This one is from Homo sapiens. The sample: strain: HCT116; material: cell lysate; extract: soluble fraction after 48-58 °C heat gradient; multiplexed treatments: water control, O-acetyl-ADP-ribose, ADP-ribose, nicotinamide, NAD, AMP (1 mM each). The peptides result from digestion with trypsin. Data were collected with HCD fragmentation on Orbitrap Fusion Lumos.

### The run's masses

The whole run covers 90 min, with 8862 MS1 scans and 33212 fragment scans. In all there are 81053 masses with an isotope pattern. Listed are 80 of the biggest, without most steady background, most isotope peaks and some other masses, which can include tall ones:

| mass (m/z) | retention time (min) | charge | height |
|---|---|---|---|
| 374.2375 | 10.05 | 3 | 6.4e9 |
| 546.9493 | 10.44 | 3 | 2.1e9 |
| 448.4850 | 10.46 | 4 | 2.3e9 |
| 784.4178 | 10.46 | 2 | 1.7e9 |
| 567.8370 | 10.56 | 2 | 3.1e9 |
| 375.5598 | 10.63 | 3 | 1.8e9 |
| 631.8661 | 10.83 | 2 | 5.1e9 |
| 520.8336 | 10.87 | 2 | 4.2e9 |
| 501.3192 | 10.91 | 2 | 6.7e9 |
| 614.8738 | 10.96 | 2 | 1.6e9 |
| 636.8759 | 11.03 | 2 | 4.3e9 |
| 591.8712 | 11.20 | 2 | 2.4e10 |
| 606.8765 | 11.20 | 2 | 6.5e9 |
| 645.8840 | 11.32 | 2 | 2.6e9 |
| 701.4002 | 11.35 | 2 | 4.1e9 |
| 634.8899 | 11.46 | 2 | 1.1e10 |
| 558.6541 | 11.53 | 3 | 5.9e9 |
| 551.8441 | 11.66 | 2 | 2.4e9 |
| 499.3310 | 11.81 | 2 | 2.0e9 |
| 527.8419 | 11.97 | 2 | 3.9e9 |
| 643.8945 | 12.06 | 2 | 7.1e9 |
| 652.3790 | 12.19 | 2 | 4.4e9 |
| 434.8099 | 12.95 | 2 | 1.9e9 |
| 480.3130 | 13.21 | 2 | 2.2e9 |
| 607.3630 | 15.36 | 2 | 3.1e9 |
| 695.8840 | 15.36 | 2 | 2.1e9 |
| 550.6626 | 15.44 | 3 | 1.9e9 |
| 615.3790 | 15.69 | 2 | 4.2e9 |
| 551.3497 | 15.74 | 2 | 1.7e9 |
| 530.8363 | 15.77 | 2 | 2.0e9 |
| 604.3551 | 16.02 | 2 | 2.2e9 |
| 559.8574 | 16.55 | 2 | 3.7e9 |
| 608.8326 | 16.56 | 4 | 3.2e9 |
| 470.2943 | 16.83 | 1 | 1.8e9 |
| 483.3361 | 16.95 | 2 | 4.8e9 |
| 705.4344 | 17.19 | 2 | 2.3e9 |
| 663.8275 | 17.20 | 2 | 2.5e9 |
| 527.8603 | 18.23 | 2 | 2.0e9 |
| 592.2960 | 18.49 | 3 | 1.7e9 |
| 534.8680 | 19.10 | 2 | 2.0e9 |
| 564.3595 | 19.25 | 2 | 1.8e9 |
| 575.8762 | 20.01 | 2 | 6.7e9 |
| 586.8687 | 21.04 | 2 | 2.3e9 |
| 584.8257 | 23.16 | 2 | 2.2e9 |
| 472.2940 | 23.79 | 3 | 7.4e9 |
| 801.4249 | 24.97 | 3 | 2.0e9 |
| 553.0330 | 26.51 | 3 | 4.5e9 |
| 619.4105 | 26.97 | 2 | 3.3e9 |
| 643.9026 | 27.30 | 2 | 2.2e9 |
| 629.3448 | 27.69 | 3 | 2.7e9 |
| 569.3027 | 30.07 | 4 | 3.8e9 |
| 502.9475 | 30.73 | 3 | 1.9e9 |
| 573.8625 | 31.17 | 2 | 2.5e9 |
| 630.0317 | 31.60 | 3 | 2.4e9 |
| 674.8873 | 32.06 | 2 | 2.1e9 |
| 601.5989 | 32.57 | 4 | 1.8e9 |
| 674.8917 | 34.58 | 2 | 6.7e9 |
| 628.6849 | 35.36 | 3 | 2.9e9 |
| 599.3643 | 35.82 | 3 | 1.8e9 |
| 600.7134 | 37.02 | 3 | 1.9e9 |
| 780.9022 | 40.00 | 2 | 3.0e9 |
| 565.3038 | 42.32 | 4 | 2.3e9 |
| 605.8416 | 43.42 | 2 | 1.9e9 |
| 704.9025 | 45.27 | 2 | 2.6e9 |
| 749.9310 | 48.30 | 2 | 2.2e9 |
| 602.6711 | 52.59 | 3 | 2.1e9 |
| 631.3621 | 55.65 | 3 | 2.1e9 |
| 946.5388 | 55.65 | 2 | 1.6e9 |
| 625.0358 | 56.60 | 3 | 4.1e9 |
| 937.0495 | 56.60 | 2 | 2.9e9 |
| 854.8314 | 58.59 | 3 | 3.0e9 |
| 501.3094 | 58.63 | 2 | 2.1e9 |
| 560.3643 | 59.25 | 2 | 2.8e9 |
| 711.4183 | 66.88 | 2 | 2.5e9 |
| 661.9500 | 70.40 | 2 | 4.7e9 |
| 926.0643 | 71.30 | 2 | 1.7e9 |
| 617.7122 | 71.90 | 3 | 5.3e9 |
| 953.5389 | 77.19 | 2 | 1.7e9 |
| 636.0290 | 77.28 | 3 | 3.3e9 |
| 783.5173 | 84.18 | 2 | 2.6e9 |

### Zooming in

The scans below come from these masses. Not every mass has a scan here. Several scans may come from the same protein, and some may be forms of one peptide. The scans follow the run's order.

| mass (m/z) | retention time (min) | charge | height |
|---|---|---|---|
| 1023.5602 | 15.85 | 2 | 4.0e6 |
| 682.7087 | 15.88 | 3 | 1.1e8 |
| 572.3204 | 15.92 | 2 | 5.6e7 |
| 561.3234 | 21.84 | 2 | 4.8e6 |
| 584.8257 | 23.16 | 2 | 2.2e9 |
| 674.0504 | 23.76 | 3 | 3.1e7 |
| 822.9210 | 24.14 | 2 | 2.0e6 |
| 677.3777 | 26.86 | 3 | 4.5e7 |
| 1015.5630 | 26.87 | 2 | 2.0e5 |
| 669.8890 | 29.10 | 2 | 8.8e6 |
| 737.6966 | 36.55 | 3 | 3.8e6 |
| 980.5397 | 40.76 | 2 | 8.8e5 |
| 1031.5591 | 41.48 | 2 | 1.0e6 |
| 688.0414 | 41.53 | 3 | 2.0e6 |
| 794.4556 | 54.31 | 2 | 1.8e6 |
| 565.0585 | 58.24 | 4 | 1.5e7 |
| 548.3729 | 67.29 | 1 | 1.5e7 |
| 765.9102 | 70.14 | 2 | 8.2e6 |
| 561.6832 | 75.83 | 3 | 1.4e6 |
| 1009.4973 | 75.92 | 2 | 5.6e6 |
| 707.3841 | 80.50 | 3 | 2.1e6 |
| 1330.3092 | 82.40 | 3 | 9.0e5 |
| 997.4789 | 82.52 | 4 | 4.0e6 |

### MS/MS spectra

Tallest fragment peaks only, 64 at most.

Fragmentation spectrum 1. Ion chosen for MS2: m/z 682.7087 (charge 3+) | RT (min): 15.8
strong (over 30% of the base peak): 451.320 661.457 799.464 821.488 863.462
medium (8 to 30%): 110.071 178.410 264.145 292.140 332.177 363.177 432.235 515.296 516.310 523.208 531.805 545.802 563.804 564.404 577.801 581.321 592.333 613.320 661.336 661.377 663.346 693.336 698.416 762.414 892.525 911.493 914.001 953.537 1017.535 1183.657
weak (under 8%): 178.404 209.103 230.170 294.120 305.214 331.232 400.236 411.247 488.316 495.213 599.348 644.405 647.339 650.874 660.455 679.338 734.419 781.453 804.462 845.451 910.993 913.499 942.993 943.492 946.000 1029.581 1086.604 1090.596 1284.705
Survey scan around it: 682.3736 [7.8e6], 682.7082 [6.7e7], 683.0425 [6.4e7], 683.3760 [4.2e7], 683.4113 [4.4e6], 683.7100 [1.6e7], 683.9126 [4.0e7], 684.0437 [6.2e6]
Assigned peaks:
Imm-H 110.071
int(HA) 209.103
int(PGH) 292.140
intact tag 305.214
y3++ 331.232
int(PGHA) 363.177
y4++ 411.247
y1 451.320
a2 488.316
y6++ 515.296
b2 516.310
int(PGHAC[Carbamidomethyl]) 523.208
y2 564.404
b8++ 577.801
y8++ 592.333
b3-CH4SO 599.348
b9++ 613.320
p-CH4SO+++ 661.377
y3 661.457
b3 663.346
b10++ 693.336
b4-CH4SO 698.416
a4 734.419
b4 762.414
b5-CH4SO 799.464
y4-NH3 804.462
y4 821.488
b5-H2O 845.451
b5 863.462
y5 892.525
b6-NH3 943.492
b7-CH4SO 953.537
b7 1017.535
y6 1029.581
y7 1086.604
b8-CH4SO 1090.596
y8 1183.657
y9 1284.705
First choice: [TMTpro]-PNM[Oxidation]VTPGHAC[Carbamidomethyl]PIK[TMTpro]
Confidence in the match: 99%

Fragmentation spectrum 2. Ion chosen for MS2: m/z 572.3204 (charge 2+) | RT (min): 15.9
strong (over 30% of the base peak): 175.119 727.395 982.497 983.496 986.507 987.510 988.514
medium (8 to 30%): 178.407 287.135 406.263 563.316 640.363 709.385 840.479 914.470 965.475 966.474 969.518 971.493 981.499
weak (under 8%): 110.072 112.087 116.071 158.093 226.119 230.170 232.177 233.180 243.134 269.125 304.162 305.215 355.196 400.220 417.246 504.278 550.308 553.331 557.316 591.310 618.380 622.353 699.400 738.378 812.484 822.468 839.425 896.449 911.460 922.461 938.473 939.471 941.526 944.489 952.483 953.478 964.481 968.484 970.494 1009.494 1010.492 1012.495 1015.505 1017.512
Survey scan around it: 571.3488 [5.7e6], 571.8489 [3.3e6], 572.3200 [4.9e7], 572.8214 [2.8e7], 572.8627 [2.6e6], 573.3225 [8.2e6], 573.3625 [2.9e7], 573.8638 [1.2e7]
Assigned peaks:
Imm-R-NH3 112.087
y1-NH3 158.093
y1 175.119
y2-NH3 287.135
y2 304.162
intact tag 305.215
y3-NH3 400.220
b1 406.263
y3 417.246
y4 504.278
b2 553.331
p-H2O++ 563.316
y5 591.310
b3-H2O 622.353
b3 640.363
a4 699.400
b4-H2O 709.385
b4 727.395
y6 738.378
a5 812.484
b5-H2O 822.468
b5 840.479
a6 941.526
b6 969.518
First choice: [TMTpro]-TFSSIER
Confidence in the match: 99%

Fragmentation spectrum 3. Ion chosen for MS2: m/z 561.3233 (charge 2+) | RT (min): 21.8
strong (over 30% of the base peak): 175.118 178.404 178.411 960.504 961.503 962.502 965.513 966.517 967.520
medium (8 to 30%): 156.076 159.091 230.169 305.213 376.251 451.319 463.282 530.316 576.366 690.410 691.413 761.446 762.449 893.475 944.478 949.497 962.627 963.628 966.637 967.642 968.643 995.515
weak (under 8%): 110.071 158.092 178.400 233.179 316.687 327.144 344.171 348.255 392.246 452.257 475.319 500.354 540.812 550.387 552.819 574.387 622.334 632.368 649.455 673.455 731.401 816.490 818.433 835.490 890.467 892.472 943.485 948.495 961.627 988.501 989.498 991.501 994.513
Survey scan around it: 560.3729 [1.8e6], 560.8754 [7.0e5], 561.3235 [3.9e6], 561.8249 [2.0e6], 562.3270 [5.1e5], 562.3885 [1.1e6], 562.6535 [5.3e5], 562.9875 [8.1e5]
Assigned peaks:
y1-NH3 158.092
Imm-W 159.091
y1 175.118
intact tag 305.213
y2-NH3 344.171
b1 392.246
b2 463.282
b3 576.366
b4 690.410
b5 761.446
First choice: [TMTpro]-SALNAWR
Confidence in the match: 75%

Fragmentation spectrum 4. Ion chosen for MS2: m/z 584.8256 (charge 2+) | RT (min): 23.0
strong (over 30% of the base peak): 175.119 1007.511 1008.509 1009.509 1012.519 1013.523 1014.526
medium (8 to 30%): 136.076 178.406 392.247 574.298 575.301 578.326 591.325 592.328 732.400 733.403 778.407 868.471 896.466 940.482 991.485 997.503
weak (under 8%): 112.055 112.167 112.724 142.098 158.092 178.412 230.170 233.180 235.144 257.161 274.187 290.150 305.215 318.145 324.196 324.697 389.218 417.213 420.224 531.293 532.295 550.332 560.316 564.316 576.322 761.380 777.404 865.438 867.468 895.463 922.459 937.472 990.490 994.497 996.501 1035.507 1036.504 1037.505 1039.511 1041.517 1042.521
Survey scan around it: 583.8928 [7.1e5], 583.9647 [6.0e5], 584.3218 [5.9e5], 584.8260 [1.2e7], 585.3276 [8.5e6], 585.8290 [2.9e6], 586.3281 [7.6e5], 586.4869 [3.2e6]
Assigned peaks:
Imm-Y 136.076
y1-NH3 158.092
y1 175.119
y2-NH3 257.161
y2 274.187
intact tag 305.215
b1 392.247
y3-NH3 420.224
a2 550.332
b2-H2O 560.316
y5-NH3 574.298
b2 578.326
y5 591.325
b4 732.400
y6 777.404
a5 867.468
b5 895.463
First choice: [TMTpro]-SWPGYVR
Confidence in the match: 25%
Other contenders: [TMTpro]-SWPGVYR, 10%

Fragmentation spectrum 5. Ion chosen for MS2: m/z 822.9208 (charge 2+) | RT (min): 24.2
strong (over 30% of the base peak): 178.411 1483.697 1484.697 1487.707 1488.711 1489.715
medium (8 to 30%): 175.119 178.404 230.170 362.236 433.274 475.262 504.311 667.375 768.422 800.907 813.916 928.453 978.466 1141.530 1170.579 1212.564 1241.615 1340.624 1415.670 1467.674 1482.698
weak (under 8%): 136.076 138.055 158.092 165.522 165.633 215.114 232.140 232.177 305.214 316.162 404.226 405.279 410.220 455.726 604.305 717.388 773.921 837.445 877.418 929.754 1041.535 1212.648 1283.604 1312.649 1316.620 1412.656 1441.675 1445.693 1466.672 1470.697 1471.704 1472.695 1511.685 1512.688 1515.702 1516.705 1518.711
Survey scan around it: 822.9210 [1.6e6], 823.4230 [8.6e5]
Assigned peaks:
Imm-Y 136.076
y1-NH3 158.092
y1 175.119
y2-NH3 215.114
y2 232.140
intact tag 305.214
y3-NH3 316.162
b1 362.236
y4 404.226
a2 405.279
b2 433.274
y5 475.262
b3 504.311
y6 604.305
b4 667.375
y7 717.388
b5 768.422
p-H2O++ 813.916
y8 877.418
b6 928.453
y9 978.466
b7 1041.535
y10 1141.530
b8 1170.579
y11 1212.564
b9 1241.615
y12 1283.604
b10 1312.649
First choice: [TMTpro]-GAAYTC[Carbamidomethyl]LEAATGR
Confidence in the match: 99%

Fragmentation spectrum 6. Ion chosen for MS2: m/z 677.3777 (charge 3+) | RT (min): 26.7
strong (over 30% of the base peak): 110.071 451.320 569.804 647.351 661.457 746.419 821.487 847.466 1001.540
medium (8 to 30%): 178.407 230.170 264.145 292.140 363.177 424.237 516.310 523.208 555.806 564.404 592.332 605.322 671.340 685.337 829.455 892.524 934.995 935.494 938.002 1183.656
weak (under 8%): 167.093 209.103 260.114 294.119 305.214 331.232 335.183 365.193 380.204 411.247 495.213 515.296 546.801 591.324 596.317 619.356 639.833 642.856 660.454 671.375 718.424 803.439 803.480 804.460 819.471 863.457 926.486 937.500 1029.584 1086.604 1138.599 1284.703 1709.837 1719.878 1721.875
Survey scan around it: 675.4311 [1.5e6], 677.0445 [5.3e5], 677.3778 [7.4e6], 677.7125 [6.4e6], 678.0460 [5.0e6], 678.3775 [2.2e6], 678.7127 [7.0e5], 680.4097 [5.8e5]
Against scan 1, the neutral mass is about 15.99 Da lighter. The peaks in common include that scan's y4++, y5, y6, y6++, y7, y8, y8++ and y9. Moved by the same mass, divided by the ion's charge: that scan's b3 to 647.351, b4 to 746.419, b5 to 847.466, b7 to 1001.540, b8++ to 569.804.
Assigned peaks:
Imm-H 110.071
int(HA) 209.103
int(PGH) 292.140
intact tag 305.214
y3++ 331.232
int(PGHA) 363.177
y4++ 411.247
y1 451.320
y6++ 515.296
b2 516.310
int(PGHAC[Carbamidomethyl]) 523.208
y2 564.404
b8++ 569.804
y8++ 592.332
b9-H2O++ 596.317
b9++ 605.322
a3 619.356
y9++ 642.856
b3 647.351
y3 661.457
p-H2O+++ 671.375
b10++ 685.337
a4 718.424
b4 746.419
y4-H2O 803.480
y4-NH3 804.460
a5 819.471
y4 821.487
b5-H2O 829.455
b5 847.466
y5 892.524
b7 1001.540
y6 1029.584
y7 1086.604
b8 1138.599
y8 1183.656
y9 1284.703
First choice: [TMTpro]-PNMVTPGHAC[Carbamidomethyl]PIK[TMTpro]
Confidence in the match: 99%

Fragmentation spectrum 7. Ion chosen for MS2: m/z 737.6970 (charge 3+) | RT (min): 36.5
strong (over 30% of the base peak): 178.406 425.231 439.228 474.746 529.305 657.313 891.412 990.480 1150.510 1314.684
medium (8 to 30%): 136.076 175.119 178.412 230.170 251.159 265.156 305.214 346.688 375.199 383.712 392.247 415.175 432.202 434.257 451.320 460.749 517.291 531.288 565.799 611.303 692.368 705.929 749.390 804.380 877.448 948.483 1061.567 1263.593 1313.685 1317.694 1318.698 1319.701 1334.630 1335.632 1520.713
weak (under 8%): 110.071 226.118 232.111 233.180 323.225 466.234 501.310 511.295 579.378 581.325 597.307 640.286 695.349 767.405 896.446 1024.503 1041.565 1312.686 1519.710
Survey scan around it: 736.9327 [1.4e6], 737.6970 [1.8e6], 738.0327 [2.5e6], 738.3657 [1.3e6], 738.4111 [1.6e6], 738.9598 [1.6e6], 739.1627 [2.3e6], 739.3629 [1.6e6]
Assigned peaks:
Imm-H 110.071
Imm-Y 136.076
y1 175.119
int(PQ) 226.118
b2++ 265.156
intact tag 305.214
b3++ 346.688
b4++ 375.199
b1 392.247
y3-NH3 415.175
y3 432.202
b5++ 439.228
b6-NH3++ 466.234
b6++ 474.746
a2 501.310
b2-H2O 511.295
b2 529.305
b7++ 531.288
b8++ 611.303
y5-NH3 640.286
y5 657.313
b3 692.368
b10-H2O++ 695.349
b4 749.390
y6 804.380
b5 877.448
y7 891.412
b6 948.483
y8 990.480
b7 1061.567
y9 1150.510
y10 1263.593
y11 1334.630
y11 isotope 1335.632
y13 1519.710
y13 isotope 1520.713
First choice: [TMTpro]-SHYGQALC[Carbamidomethyl]VSFPQPC[Carbamidomethyl]R
Confidence in the match: 99%

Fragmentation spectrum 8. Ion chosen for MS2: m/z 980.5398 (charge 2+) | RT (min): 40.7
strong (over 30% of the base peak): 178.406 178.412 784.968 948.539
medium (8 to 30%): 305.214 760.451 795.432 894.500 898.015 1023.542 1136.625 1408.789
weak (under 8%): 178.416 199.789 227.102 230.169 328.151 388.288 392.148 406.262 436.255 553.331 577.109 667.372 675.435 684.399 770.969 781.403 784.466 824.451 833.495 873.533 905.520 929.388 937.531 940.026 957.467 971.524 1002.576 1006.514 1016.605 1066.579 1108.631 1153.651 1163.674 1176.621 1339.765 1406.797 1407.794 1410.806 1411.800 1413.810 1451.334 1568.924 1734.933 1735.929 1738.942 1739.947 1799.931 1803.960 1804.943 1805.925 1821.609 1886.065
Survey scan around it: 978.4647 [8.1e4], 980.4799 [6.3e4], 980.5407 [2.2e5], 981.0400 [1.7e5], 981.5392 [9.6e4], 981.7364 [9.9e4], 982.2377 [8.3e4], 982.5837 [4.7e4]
Assigned peaks:
intact tag 305.214
y3-CH4SO 328.151
y3 392.148
b1 406.262
b2 553.331
b3 667.372
int(EIK[TMTpro]) 675.435
y4-CH4SO 760.451
b8++ 784.968
b4 795.432
y4 824.451
b9++ 833.495
y5-CH4SO 873.533
b5 894.500
b10++ 898.015
y5 937.531
p-CH4SO++ 948.539
p-H2O++ 971.524
y6-CH4SO 1002.576
b6-NH3 1006.514
b6 1023.542
y6 1066.579
a7 1108.631
b7 1136.625
b8 1568.924
First choice: [TMTpro]-TFNQVEIK[TMTpro]PEM[Oxidation]
Confidence in the match: 99%

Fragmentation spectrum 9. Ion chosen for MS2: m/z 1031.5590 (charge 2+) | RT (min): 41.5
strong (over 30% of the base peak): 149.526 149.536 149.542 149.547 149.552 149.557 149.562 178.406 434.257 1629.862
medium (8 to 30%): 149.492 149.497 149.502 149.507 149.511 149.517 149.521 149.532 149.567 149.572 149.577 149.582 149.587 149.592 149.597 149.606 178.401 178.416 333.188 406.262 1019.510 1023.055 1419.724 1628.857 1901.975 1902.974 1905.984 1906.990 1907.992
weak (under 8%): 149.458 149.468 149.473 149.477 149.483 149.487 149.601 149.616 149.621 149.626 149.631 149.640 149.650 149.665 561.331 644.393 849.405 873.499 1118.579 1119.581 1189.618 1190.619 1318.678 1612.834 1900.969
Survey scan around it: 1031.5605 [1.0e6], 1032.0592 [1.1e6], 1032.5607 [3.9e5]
Assigned peaks:
y3 333.188
a1 406.262
b1 434.257
b3 644.393
y8 849.405
b5 873.499
y10 1019.510
y11 1118.579
y11 isotope 1119.581
y12 1189.618
y12 isotope 1190.619
y16 1628.857
First choice: [TMTpro]-EPLTQAVGLSTQAEGTR
Confidence in the match: 90%

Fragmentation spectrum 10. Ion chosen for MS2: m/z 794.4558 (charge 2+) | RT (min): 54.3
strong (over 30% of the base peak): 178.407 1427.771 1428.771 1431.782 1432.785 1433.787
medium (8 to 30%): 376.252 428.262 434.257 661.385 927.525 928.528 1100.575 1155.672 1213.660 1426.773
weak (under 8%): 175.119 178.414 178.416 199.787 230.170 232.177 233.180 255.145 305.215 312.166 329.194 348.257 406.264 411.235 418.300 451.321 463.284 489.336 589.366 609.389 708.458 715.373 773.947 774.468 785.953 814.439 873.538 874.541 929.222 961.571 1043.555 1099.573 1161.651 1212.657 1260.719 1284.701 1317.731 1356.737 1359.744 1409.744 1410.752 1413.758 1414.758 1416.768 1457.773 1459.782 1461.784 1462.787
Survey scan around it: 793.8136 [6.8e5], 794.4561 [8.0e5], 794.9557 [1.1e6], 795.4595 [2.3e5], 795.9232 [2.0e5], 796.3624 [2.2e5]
Assigned peaks:
y1 175.119
y2-NH3 255.145
intact tag 305.215
y3-NH3 312.166
y3 329.194
a1 348.257
b1 376.252
y4-NH3 411.235
y4 428.262
b2 489.336
b4 661.385
y7 715.373
b5 774.468
y8 814.439
b6 873.538
y9 927.525
y11 1099.573
y12 1212.657
First choice: [TMTpro]-AIGDLVSAEVGPR
Confidence in the match: 99%

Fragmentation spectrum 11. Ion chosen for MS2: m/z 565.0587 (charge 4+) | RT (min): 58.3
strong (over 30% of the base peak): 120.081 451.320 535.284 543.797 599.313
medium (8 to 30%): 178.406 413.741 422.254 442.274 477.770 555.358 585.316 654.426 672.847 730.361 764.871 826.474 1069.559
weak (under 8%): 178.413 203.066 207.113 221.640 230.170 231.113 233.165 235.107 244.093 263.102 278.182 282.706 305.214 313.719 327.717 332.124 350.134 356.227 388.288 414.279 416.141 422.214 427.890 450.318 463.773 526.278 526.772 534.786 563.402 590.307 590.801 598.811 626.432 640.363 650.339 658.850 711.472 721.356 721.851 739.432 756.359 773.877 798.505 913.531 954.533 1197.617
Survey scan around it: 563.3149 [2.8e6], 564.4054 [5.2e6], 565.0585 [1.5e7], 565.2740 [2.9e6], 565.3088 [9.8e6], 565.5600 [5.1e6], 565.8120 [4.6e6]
Assigned peaks:
Imm-F 120.081
int(DS) 203.066
int(SF-CO) 207.113
b1++ 221.640
int(SF) 235.107
int(DQ) 244.093
int(FD) 263.102
b2++ 278.182
y2++ 282.706
intact tag 305.214
b3++ 327.717
int(FDS-H2O) 332.124
int(FDS) 350.134
b4++ 356.227
b5++ 413.741
a1 414.279
int(GDQD) 416.141
b1 442.274
y1 451.320
b6++ 477.770
b7-H2O++ 526.278
b7-NH3++ 526.772
b7++ 535.284
b2 555.358
b8-H2O++ 590.307
b8-NH3++ 590.801
b8++ 599.313
a3 626.432
b3 654.426
b9++ 672.847
y3 711.472
b10-H2O++ 721.356
b10-NH3++ 721.851
b10++ 730.361
b11-H2O++ 764.871
b11++ 773.877
y4 798.505
b5 826.474
y5 913.531
b6 954.533
b7 1069.559
b8 1197.617
First choice: [TMTpro]-HLVGDQDQFDSFLK[TMTpro]
Confidence in the match: 99%

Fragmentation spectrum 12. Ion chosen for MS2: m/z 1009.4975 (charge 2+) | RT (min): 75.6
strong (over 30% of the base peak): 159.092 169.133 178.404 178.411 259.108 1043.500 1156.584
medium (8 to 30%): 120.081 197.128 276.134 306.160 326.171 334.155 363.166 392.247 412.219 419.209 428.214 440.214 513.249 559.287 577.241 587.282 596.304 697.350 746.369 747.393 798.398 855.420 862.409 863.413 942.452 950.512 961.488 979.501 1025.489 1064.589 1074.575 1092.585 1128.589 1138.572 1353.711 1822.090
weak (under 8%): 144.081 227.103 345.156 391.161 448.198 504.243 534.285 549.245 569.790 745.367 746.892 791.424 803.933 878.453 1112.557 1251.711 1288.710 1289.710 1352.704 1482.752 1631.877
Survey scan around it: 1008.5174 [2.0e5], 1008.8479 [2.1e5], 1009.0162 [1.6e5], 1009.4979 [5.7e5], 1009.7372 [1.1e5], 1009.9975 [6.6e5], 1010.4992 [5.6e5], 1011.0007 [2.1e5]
Assigned peaks:
Imm-F 120.081
Imm-W 159.092
y2 276.134
int(PVE) 326.171
int(EGGF) 391.161
b1 392.247
int(PVEGG) 440.214
int(GGFW) 448.198
int(PVEGGF) 587.282
b3 596.304
b4 697.350
b6-CH4SO 791.424
b5 798.398
b6 855.420
y8 862.409
b7-CH4SO 878.453
b7 942.452
b8-CH4SO 979.501
b8-H2O 1025.489
b8 1043.500
b9-CH4SO 1092.585
a9 1128.589
b9-H2O 1138.572
b9 1156.584
b11-CH4SO 1288.710
b11-CH4SO isotope 1289.710
b11 1352.704
b11 isotope 1353.711
First choice: [TMTpro]-SGM[Oxidation]TTGSTLPVEGGFWA
Confidence in the match: 99%

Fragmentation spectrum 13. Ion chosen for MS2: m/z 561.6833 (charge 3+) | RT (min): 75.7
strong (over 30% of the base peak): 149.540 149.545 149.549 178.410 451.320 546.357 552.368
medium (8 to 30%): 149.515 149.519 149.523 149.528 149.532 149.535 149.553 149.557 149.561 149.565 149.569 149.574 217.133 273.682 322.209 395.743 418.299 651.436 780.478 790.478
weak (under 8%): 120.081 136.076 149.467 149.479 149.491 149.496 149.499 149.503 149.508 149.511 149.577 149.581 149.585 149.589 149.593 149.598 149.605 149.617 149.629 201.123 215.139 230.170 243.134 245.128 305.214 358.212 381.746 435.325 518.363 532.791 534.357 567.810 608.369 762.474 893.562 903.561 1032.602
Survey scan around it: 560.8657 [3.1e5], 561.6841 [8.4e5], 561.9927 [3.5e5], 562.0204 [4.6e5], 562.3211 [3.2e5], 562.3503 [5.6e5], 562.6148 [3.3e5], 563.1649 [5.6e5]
Assigned peaks:
Imm-F 120.081
intact tag 305.214
int(PFL) 358.212
b1 418.299
y1 451.320
a2 518.363
y2-H2O 534.357
b2 546.357
y2 552.368
y3 651.436
y4-H2O 762.474
y4 780.478
b4 790.478
y5 893.562
b5 903.561
b6 1032.602
First choice: [TMTpro]-LQPFLEVTK[TMTpro]
Confidence in the match: 99%

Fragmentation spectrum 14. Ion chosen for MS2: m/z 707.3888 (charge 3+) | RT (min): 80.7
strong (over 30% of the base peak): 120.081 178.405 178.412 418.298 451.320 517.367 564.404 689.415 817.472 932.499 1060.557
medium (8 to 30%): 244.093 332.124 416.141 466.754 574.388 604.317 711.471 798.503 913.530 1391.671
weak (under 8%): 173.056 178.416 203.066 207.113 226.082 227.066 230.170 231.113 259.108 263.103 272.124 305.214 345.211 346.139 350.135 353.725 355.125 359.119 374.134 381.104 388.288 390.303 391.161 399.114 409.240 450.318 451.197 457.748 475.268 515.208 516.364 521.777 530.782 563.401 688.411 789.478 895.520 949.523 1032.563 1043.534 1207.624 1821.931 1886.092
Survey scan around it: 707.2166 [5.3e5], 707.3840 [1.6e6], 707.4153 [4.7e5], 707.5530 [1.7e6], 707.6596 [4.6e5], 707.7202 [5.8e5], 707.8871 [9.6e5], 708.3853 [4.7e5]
Compared with scan 11, this peptide measures about 137.06 Da lighter. Shared peaks include that scan's y1, y3, y4 and y5. Moved by the same mass: that scan's b2 to 418.298 (b1 here), b3 to 517.367 (b2 here), b5 to 689.415 (b4 here), b6 to 817.472 (b5 here), b7 to 932.499 (b6 here).
Assigned peaks:
Imm-F 120.081
int(GD) 173.056
int(DS) 203.066
int(DQ) 244.093
int(FD) 263.103
int(VGD) 272.124
intact tag 305.214
int(FDS-H2O) 332.124
int(FDS) 350.135
int(DQD) 359.119
a1 390.303
int(DQF) 391.161
int(GDQD) 416.141
b1 418.298
y1 451.320
b2 517.367
y2 564.404
b3 574.388
b4 689.415
y3 711.471
a5 789.478
y4 798.503
b5 817.472
y5-H2O 895.520
y5 913.530
b6 932.499
a7 1032.563
b7-NH3 1043.534
b7 1060.557
b8 1207.624
b10-H2O 1391.671
First choice: [TMTpro]-LVGDQDQFDSFLK[TMTpro]
Confidence in the match: 99%

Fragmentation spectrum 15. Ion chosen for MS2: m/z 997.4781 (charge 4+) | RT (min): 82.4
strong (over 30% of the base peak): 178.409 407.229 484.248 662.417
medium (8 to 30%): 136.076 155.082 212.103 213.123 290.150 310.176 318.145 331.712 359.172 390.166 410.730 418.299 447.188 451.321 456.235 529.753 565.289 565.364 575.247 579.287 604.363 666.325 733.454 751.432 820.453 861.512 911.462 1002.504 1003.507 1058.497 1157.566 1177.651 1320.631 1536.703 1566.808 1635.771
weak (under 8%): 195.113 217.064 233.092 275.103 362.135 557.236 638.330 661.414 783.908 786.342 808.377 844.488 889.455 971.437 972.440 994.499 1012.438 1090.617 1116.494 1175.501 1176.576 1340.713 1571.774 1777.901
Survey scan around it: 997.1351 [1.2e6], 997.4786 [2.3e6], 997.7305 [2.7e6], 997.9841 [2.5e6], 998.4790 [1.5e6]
Assigned peaks:
Imm-Y 136.076
int(PN) 212.103
y3++ 331.712
int(PNF) 359.172
int(PEY) 390.166
b1 418.299
y1 451.321
y2 565.364
int(PNFSE) 575.247
b3 604.363
y3 662.417
y4 733.454
b4 751.432
y11++ 783.908
y5-NH3 844.488
y5 861.512
y13++ 889.455
b5 911.462
b6-CH4SO 994.499
b6 1058.497
y7 1090.617
b7 1157.566
y18++ 1176.576
y8 1177.651
b8 1320.631
y9 1340.713
b10 1536.703
y11 1566.808
b11-CH4SO 1571.774
b11 1635.771
y13 1777.901
First choice: [TMTpro]-IGEFC[Carbamidomethyl]M[Oxidation]VYSEVPNFSEPNPEYSTQQAPNK[TMTpro]
Confidence in the match: 99%

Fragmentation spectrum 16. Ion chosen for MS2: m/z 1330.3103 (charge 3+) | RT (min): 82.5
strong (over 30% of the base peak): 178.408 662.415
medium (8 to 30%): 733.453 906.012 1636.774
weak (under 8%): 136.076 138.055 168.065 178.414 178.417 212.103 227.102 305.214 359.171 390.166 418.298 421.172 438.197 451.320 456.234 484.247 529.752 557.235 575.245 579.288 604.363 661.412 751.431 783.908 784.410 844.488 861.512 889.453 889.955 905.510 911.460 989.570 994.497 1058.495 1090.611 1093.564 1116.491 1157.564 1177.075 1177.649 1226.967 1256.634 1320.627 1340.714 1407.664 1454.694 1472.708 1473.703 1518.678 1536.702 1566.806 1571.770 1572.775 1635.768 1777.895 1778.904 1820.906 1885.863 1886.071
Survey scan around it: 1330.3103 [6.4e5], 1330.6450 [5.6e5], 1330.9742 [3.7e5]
Assigned peaks:
Imm-Y 136.076
intact tag 305.214
int(PNF) 359.171
int(PEY) 390.166
b1 418.298
int(EPNP) 438.197
y1 451.320
int(PNFSE) 575.245
b3 604.363
y3 662.415
y4 733.453
b4 751.431
y11++ 783.908
y11++ isotope 784.410
y5-NH3 844.488
y5 861.512
y13++ 889.453
y13++ isotope 889.955
b5 911.460
y6 989.570
b6-CH4SO 994.497
b6 1058.495
y7 1090.611
b7-CH4SO 1093.564
b7 1157.564
y8 1177.649
b8-CH4SO 1256.634
b8 1320.627
y9 1340.714
b9 1407.664
b10-CH4SO 1472.708
b10-CH4SO isotope 1473.703
b10 1536.702
y11 1566.806
b11-CH4SO 1571.770
b11-CH4SO isotope 1572.775
b11 1635.768
b11 isotope 1636.774
y13 1777.895
y13 isotope 1778.904
First choice: [TMTpro]-IGEFC[Carbamidomethyl]M[Oxidation]VYSEVPNFSEPNPEYSTQQAPNK[TMTpro] isolated at M+2
Confidence in the match: 98%

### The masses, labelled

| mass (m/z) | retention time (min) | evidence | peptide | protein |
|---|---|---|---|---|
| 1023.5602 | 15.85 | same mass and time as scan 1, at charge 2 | [TMTpro]-PNM[Oxidation]VTPGHAC[Carbamidomethyl]PIK[TMTpro] | ALDOC |
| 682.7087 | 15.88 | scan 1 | [TMTpro]-PNM[Oxidation]VTPGHAC[Carbamidomethyl]PIK[TMTpro] | ALDOC |
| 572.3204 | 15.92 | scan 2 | [TMTpro]-TFSSIER | SSRP1 |
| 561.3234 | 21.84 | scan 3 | [TMTpro]-SALNAWR (uncertain) | ALDOC, if the peptide is right |
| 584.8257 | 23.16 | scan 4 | [TMTpro]-SWPGYVR (only a guess) | - |
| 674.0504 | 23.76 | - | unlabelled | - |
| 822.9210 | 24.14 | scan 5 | [TMTpro]-GAAYTC[Carbamidomethyl]LEAATGR | RNPEP |
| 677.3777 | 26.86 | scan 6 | [TMTpro]-PNMVTPGHAC[Carbamidomethyl]PIK[TMTpro] | ALDOC |
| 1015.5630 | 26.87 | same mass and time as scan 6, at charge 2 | [TMTpro]-PNMVTPGHAC[Carbamidomethyl]PIK[TMTpro] | ALDOC |
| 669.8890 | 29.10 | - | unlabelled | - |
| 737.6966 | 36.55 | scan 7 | [TMTpro]-SHYGQALC[Carbamidomethyl]VSFPQPC[Carbamidomethyl]R | RNPEP |
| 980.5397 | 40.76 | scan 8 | [TMTpro]-TFNQVEIK[TMTpro]PEM[Oxidation] | RPS15 |
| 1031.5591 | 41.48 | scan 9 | [TMTpro]-EPLTQAVGLSTQAEGTR | NUP188 |
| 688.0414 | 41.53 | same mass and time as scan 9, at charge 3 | [TMTpro]-EPLTQAVGLSTQAEGTR | NUP188 |
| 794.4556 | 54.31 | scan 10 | [TMTpro]-AIGDLVSAEVGPR | RNPEP |
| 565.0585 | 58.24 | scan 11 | [TMTpro]-HLVGDQDQFDSFLK[TMTpro] | RNPEP |
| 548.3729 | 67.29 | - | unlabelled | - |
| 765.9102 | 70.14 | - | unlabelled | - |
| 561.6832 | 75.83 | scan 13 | [TMTpro]-LQPFLEVTK[TMTpro] | DCXR |
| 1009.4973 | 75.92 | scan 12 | [TMTpro]-SGM[Oxidation]TTGSTLPVEGGFWA | DCXR |
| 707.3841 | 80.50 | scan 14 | [TMTpro]-LVGDQDQFDSFLK[TMTpro] | RNPEP |
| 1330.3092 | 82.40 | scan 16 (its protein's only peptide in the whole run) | [TMTpro]-IGEFC[Carbamidomethyl]M[Oxidation]VYSEVPNFSEPNPEYSTQQAPNK[TMTpro] isolated at M+2 | NABP2 (rests on one peptide) |
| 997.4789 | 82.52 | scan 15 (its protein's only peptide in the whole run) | [TMTpro]-IGEFC[Carbamidomethyl]M[Oxidation]VYSEVPNFSEPNPEYSTQQAPNK[TMTpro] | NABP2 (rests on one peptide) |

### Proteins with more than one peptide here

- Scans 5, 7, 10, 11 and 14: 5 peptides of Aminopeptidase B (RNPEP, Q9H4A4). These scans cover residues 116-131, 234-246, 364-376 and 426-439 of its 650 residues.
- Scans 12 and 13: 2 peptides of L-xylulose reductase (DCXR, Q7Z4W1). These scans cover residues 89-97 and 227-243 of its 244 residues.